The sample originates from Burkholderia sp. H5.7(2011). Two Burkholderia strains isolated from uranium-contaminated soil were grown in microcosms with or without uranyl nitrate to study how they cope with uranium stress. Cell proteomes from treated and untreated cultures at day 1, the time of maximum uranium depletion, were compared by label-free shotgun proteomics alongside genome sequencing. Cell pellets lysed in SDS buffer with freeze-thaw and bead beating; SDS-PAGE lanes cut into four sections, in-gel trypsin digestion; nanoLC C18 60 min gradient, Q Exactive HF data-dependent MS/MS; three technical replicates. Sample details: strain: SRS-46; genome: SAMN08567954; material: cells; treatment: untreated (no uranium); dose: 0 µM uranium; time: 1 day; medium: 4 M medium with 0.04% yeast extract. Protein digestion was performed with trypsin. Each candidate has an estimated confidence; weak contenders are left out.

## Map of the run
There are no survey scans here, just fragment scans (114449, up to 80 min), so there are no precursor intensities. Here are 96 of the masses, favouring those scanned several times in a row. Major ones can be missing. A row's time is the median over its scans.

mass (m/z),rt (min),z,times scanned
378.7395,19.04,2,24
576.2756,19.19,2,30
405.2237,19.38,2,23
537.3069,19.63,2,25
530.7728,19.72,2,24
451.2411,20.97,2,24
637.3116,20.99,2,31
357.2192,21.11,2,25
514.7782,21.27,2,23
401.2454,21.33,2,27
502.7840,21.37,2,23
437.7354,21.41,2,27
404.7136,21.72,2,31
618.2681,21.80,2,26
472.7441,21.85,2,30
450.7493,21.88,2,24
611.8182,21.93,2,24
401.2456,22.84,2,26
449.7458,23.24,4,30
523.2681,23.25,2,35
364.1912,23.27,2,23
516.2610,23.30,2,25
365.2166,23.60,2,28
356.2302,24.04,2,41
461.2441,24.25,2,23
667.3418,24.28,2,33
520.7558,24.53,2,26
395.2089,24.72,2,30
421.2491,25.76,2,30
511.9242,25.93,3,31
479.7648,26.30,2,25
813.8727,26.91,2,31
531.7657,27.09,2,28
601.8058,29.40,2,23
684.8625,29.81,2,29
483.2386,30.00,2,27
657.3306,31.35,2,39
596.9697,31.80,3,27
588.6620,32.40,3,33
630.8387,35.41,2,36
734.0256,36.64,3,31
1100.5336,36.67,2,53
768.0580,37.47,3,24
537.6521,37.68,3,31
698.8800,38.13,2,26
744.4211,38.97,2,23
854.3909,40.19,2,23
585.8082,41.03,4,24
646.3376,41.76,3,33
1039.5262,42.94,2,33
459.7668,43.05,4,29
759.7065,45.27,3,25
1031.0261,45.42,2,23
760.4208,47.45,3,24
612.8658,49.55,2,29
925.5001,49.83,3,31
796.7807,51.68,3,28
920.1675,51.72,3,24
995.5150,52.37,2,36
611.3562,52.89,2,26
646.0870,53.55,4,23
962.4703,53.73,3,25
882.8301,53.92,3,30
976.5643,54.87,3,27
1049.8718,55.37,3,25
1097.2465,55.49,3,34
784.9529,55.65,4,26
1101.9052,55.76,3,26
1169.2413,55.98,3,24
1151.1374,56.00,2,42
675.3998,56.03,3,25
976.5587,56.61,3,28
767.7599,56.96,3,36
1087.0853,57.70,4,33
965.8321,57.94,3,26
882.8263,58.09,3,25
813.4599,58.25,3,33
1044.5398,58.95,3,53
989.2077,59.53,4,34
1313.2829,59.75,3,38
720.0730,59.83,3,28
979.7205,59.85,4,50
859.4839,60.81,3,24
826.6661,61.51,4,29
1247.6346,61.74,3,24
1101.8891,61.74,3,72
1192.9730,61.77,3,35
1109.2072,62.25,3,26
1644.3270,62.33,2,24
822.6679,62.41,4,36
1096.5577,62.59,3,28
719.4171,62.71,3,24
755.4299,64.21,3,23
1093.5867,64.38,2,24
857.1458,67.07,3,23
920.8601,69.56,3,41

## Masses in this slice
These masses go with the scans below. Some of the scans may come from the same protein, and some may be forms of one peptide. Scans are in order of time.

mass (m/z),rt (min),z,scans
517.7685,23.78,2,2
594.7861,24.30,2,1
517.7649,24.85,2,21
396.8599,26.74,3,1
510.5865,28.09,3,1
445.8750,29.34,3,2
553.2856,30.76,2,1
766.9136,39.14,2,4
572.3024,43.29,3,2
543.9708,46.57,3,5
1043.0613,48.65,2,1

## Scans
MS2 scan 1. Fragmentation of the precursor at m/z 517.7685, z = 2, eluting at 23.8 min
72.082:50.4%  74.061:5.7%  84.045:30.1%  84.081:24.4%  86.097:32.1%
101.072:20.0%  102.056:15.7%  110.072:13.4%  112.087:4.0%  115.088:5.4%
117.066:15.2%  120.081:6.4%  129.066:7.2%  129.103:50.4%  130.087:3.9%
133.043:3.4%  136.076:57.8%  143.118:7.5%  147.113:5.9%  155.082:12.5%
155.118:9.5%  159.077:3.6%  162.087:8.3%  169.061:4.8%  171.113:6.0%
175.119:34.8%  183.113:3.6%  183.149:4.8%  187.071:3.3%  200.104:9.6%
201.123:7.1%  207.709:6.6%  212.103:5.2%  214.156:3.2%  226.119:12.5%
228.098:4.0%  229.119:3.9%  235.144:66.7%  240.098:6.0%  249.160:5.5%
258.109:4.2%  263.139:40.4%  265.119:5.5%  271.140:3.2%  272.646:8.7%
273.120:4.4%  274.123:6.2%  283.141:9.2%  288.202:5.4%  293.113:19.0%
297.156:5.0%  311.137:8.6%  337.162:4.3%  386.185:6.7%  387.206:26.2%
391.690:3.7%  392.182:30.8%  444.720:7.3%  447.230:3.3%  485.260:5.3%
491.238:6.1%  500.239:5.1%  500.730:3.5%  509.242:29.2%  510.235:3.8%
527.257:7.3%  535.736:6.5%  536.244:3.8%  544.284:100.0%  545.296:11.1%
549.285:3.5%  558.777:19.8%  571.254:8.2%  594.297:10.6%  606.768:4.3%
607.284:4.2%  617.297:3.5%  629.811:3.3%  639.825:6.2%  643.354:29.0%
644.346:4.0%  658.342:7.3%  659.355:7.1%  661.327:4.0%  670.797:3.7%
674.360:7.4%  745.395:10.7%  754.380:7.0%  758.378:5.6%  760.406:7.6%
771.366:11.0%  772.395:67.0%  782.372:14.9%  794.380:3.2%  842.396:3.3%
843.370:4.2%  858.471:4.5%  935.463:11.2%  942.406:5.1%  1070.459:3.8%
Identified fragments: immonium V at 72.082; immonium E-H2O at 84.045; immonium Q at 101.072; immonium E at 102.056; immonium R-NH3 at 112.087; immonium Y at 136.076; y1 at 175.119; int. EV-CO at 201.123; int. PQ at 226.119; int. EV at 229.119; a2 at 235.144; b2 at 263.139; int. YE-CO at 265.119; y5²⁺ at 272.646; int. QGS at 273.120; int. PQG at 283.141; int. YE at 293.113; b3 at 392.182; y4 at 447.230; y5-NH3 at 527.257; y5 at 544.284; y6 at 643.354; y7-H2O at 754.380; y7 at 772.395; y8 at 935.463
Suggested sequence: VYEVPQGSR (confident)

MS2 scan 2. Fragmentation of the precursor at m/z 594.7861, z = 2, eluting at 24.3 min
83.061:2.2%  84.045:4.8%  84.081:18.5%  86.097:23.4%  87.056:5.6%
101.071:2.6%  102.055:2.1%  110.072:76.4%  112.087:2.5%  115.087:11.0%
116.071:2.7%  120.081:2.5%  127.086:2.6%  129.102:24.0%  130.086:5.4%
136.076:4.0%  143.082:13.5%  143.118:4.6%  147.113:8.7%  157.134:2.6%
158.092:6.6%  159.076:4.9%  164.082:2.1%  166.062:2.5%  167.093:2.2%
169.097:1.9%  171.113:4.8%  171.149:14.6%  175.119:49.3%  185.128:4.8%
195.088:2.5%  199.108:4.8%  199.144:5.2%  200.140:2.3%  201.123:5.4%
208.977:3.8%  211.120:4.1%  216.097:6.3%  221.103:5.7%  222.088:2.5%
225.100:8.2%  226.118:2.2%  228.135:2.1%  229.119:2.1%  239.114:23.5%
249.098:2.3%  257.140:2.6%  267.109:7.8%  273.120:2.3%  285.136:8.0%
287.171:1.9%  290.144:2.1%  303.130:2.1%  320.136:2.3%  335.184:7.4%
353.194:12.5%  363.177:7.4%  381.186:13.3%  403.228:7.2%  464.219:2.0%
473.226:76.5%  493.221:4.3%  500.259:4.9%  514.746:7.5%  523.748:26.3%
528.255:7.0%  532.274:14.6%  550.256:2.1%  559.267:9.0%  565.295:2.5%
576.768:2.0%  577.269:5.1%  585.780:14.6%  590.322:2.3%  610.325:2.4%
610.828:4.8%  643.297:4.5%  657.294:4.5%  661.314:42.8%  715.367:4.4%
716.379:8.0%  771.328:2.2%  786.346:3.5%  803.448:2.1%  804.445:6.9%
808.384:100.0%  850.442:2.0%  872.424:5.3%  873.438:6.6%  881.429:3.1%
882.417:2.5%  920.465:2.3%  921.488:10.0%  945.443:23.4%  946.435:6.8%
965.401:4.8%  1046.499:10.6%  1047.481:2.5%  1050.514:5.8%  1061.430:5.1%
Identified fragments: immonium E-H2O at 84.045; immonium L/I at 86.097; immonium E at 102.055; immonium H at 110.072; immonium R-NH3 at 112.087; a2 at 115.087; immonium F at 120.081; b2 at 143.082; y1-NH3 at 158.092; y1 at 175.119; int. ID-CO at 201.123; int. TH-CO at 211.120; int. TH-H2O at 221.103; b3-H2O at 226.118; int. ID at 229.119; int. TH at 239.114; int. HF-CO at 257.140; y2-NH3 at 273.120; int. HF at 285.136; y2 at 290.144; a4 at 353.194; b4-H2O at 363.177; b4 at 381.186; y3 at 403.228; y7-H2O²⁺ at 464.219; y7²⁺ at 473.226; a5 at 500.259; y8-H2O²⁺ at 514.746; y8²⁺ at 523.748; b5 at 528.255; y4 at 532.274; y9-H2O²⁺ at 550.256; y9²⁺ at 559.267; precursor-H2O²⁺ at 585.780; y5-H2O at 643.297; b6 at 657.294; y5 at 661.314; b7 at 786.346; y6 at 808.384; y7 at 945.443; y8 at 1046.499
Suggested sequence: AATHFEEIDR (confident)

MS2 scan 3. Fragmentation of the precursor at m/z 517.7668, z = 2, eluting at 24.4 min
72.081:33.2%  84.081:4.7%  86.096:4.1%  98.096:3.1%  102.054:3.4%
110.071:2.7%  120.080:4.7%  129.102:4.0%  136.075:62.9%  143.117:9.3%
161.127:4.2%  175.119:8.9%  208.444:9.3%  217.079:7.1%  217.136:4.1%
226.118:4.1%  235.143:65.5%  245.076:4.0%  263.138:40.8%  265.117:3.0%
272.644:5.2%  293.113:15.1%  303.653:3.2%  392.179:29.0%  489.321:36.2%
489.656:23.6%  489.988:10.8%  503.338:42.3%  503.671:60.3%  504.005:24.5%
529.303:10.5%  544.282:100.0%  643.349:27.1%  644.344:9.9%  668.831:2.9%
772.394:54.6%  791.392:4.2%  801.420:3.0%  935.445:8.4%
Same precursor as scan 1. The peaks in common include that scan's b2, b3, y1, y5, y5²⁺, y6, y7 and y8.
Identified fragments: immonium V at 72.081; immonium E at 102.054; immonium Y at 136.075; y1 at 175.119; int. PQ at 226.118; a2 at 235.143; b2 at 263.138; int. YE-CO at 265.117; y5²⁺ at 272.644; int. YE at 293.113; b3 at 392.179; y5 at 544.282; y6 at 643.349; y7 at 772.394; y8 at 935.445
Suggested sequence: VYEVPQGSR (confident)

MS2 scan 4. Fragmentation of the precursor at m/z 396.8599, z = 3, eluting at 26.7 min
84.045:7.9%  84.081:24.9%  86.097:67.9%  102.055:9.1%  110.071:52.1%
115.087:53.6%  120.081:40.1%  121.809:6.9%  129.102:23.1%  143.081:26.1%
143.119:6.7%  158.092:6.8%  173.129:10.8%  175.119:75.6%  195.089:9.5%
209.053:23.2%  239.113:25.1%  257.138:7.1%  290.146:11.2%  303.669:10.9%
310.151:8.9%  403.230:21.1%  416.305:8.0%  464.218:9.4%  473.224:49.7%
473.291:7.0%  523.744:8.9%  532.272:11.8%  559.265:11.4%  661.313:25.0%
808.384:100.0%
Same neutral mass as scan 2, at another charge, but 2 min later. The peaks in common include scan 2's y2, y3, y4, y5, y6, y7²⁺, y8²⁺ and y9²⁺.
Identified fragments: immonium E-H2O at 84.045; immonium L/I at 86.097; immonium E at 102.055; immonium H at 110.071; a2 at 115.087; immonium F at 120.081; b2 at 143.081; y1-NH3 at 158.092; y1 at 175.119; int. TH at 239.113; y2 at 290.146; int. ATH at 310.151; y3 at 403.230; y7-H2O²⁺ at 464.218; y7²⁺ at 473.224; y8²⁺ at 523.744; y4 at 532.272; y9²⁺ at 559.265; y5 at 661.313; y6 at 808.384
Suggested sequence: AATHFEEIDR (confident)

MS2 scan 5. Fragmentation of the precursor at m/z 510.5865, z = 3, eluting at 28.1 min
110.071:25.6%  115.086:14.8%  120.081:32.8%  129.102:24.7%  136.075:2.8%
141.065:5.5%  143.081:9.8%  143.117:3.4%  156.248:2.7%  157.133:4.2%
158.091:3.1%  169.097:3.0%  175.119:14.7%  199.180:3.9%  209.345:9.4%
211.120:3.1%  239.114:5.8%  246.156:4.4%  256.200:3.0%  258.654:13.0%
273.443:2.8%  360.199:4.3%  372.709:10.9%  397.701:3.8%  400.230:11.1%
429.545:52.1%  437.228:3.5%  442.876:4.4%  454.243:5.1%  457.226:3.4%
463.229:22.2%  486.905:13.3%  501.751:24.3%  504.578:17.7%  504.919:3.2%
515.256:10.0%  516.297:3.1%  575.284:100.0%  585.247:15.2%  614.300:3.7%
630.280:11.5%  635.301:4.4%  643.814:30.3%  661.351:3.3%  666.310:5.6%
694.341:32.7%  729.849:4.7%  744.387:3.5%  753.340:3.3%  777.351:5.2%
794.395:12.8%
Against scan 4, the neutral mass is about 341.18 Da heavier. The peaks in common include that scan's b2 and y1. Shifted by that mass, divided by the ion's charge: scan 4's y7²⁺ to 643.814 (y10²⁺ here), y8²⁺ to 694.341 (y11²⁺ here), y9²⁺ to 729.849 (y12²⁺ here).
Identified fragments: immonium H at 110.071; a2 at 115.086; immonium F at 120.081; b2 at 143.081; y1-NH3 at 158.091; y1 at 175.119; int. TH-CO at 211.120; int. TH at 239.114; y4²⁺ at 258.654; y3 at 360.199; y6²⁺ at 372.709; y10³⁺ at 429.545; y7²⁺ at 437.228; y11³⁺ at 463.229; y12³⁺ at 486.905; y8²⁺ at 501.751; precursor-H2O³⁺ at 504.578; y4 at 516.297; y9²⁺ at 575.284; b11²⁺ at 614.300; y10-NH3²⁺ at 635.301; y10²⁺ at 643.814; y11²⁺ at 694.341; y12²⁺ at 729.849
Suggested sequence: AATHFEEIDRGQR (confident)

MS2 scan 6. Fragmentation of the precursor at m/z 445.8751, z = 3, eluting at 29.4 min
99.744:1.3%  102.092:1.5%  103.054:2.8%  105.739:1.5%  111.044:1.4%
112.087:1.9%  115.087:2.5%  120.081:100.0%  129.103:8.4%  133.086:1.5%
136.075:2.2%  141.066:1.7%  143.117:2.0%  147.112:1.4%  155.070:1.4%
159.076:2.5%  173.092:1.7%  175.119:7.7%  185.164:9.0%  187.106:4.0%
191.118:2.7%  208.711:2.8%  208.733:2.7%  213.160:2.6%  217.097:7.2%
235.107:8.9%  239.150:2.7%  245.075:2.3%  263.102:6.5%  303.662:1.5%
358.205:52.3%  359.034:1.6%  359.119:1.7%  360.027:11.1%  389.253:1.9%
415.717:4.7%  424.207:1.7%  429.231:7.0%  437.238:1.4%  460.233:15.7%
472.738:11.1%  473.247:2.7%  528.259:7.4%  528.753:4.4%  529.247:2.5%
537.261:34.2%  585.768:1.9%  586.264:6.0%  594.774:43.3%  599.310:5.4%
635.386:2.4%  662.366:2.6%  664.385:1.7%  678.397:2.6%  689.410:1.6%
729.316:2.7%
Identified fragments: immonium R-NH3 at 112.087; immonium F at 120.081; y1 at 175.119; a2 at 235.107; int. DE at 245.075; b2 at 263.102; y6²⁺ at 358.205; int. DEN at 359.119; y7²⁺ at 415.717; y4 at 460.233; y8²⁺ at 472.738; y9-H2O²⁺ at 528.259; y9²⁺ at 537.261; y10-H2O²⁺ at 585.768; y10-NH3²⁺ at 586.264; y10²⁺ at 594.774; y5-NH3 at 599.310
Suggested sequence: FDENDVRPMGR (confident)

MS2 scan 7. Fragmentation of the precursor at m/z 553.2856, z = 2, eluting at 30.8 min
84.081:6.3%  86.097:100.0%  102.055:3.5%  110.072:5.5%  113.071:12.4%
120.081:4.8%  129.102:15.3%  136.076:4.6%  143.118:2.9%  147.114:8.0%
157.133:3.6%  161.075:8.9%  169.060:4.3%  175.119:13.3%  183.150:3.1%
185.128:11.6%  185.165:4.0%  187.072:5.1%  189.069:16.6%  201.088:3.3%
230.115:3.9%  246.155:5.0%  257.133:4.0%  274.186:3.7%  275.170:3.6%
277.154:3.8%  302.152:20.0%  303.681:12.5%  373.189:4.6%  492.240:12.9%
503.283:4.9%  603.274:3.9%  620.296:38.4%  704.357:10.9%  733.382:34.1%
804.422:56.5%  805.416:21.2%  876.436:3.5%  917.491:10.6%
Identified fragments: immonium L/I at 86.097; immonium E at 102.055; int. IA-CO at 157.133; a2 at 161.075; y1 at 175.119; int. IA at 185.128; b2 at 189.069; int. QT at 230.115; b3 at 302.152; b4 at 373.189; y4 at 492.240; y5-NH3 at 603.274; y5 at 620.296; y6 at 733.382; y7 at 804.422
Suggested sequence: GMIAIQTSER (confident)

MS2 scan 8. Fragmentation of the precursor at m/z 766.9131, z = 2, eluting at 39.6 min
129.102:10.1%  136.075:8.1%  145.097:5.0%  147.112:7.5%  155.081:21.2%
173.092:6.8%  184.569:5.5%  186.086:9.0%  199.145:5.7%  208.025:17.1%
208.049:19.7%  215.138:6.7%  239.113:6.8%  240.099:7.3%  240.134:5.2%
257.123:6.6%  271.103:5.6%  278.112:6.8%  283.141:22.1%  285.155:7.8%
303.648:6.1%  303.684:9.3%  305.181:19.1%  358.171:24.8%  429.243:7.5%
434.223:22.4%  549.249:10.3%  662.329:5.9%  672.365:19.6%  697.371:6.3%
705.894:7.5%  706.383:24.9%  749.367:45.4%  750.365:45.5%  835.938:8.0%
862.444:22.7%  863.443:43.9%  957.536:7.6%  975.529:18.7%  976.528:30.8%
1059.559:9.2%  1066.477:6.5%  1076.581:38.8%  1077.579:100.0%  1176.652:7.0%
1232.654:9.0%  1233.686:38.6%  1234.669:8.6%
Identified fragments: y1-H2O at 129.102; a2 at 145.097; y1 at 147.112; b2-H2O at 155.081; b2 at 173.092; b3-H2O at 283.141; int. QGV at 285.155; y3 at 305.181; b4 at 358.171; y4 at 434.223; y5 at 549.249; y6 at 662.329; y7 at 749.367; y8 at 862.444; y9 at 975.529; y10-NH3 at 1059.559; y10 at 1076.581; y12 at 1232.654
Suggested sequence: ATQGVTLISLDEGTK (confident)

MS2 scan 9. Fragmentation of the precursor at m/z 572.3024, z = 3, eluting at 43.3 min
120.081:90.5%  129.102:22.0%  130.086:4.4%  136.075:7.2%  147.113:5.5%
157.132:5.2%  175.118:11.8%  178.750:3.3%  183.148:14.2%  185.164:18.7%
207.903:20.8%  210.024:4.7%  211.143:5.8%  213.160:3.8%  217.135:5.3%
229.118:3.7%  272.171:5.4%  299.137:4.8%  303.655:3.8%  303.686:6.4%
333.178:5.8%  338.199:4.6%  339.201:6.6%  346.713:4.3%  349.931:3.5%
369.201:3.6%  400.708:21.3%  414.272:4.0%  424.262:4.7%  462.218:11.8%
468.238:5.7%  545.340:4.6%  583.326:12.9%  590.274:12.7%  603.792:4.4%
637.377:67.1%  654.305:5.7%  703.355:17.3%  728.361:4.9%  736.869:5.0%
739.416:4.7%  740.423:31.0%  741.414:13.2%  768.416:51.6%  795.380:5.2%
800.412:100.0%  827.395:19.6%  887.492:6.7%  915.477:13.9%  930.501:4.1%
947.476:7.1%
Identified fragments: immonium F at 120.081; y1-H2O at 129.102; y1-NH3 at 130.086; y1 at 147.113; int. PI-CO at 183.148; int. IV-CO at 185.164; int. PI at 211.143; int. IV at 213.160; y3 at 333.178; int. PLQ at 339.201; y7²⁺ at 400.708; b4 at 424.262; y4 at 462.218; y5 at 590.274; b6 at 637.377; int. PLQEGE at 654.305; y6 at 703.355; a7 at 740.423; b7 at 768.416; y7 at 800.412; a8 at 887.492; b8 at 915.477; y8 at 947.476
Suggested sequence: GRPIVNMFPLQEGEK (confident)

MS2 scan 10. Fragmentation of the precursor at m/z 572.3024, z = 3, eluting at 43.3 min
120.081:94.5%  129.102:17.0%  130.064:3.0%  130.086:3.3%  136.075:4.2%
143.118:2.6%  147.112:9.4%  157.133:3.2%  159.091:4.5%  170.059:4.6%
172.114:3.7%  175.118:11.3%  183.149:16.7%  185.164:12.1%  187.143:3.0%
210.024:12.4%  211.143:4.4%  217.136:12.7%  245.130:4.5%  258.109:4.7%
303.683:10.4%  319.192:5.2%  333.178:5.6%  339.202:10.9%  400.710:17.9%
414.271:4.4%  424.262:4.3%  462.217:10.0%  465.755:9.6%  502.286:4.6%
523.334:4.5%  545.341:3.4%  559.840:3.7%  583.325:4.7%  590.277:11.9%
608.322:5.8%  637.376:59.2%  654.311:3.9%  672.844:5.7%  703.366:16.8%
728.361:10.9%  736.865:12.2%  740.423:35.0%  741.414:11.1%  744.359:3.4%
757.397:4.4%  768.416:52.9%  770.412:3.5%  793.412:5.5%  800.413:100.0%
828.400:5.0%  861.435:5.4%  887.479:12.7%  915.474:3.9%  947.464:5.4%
Same precursor as scan 9 and at about the same time. Recurring here: scan 9's b7, y1, y3, y4, y5, y6, y7 and y7²⁺.
Identified fragments: immonium F at 120.081; y1-H2O at 129.102; y1-NH3 at 130.086; y1 at 147.112; int. PI-CO at 183.149; int. PI at 211.143; int. FP at 245.130; int. QE at 258.109; b6²⁺ at 319.192; y3 at 333.178; int. PLQ at 339.202; y7²⁺ at 400.710; b4 at 424.262; y4 at 462.217; b5 at 523.334; y5 at 590.277; b6 at 637.376; int. PLQEGE at 654.311; y6 at 703.366; a7 at 740.423; b7 at 768.416; y7 at 800.413
Suggested sequence: GRPIVNMFPLQEGEK (confident)

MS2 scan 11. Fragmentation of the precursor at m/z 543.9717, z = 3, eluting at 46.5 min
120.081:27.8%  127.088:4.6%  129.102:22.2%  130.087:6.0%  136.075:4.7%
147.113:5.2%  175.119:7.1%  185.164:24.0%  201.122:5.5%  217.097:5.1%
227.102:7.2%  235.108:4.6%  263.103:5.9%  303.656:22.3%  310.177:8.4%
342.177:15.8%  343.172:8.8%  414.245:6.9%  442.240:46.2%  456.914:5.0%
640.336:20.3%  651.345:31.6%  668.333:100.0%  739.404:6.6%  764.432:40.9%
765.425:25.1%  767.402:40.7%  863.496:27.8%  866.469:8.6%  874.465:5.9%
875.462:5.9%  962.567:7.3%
Identified fragments: y1-H2O at 129.102; y1-NH3 at 130.087; immonium Y at 136.075; y1 at 147.113; int. PE at 227.102; y2 at 310.177; int. LNN at 342.177; b3 at 343.172; a4 at 414.245; b4 at 442.240; a6 at 640.336; y5 at 651.345; b6 at 668.333; a7 at 739.404; y6 at 764.432; b7 at 767.402; y7 at 863.496; b8 at 866.469; y8 at 962.567
Suggested sequence: RGEVPEVVLNNLYK (confident)

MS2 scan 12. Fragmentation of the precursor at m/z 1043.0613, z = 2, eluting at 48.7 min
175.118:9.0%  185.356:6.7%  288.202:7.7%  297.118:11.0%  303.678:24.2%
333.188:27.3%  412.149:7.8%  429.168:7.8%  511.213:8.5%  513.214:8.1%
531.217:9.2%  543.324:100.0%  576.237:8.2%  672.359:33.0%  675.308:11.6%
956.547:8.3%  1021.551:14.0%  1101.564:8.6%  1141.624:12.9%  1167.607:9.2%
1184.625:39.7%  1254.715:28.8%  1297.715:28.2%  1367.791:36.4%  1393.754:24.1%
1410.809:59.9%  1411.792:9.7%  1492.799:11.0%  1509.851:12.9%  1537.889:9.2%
Identified fragments: no assignments
Suggested sequence: no reliable match

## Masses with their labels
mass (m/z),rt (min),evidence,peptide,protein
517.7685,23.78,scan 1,VYEVPQGSR,gyrA
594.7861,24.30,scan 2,AATHFEEIDR,gyrA
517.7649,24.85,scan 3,VYEVPQGSR,gyrA
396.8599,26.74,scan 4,AATHFEEIDR,gyrA
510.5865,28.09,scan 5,AATHFEEIDRGQR,gyrA
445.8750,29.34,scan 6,FDENDVRPMGR,gyrA
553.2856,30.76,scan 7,GMIAIQTSER,gyrA
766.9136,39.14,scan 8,ATQGVTLISLDEGTK,gyrA
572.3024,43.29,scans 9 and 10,GRPIVNMFPLQEGEK,gyrA
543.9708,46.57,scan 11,RGEVPEVVLNNLYK,gyrA
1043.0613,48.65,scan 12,no label,-

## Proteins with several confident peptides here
- Scans 1, 2, 3, 4, 5, 6, 7, 8, 9, 10 and 11: 8 peptides of DNA gyrase subunit A (gyrA, A0A8I1AMJ8, Burkholderia cepacia). These scans cover residues 244-256, 309-322, 613-621, 625-639, 715-725, 780-789 and 828-842 of its 867 residues.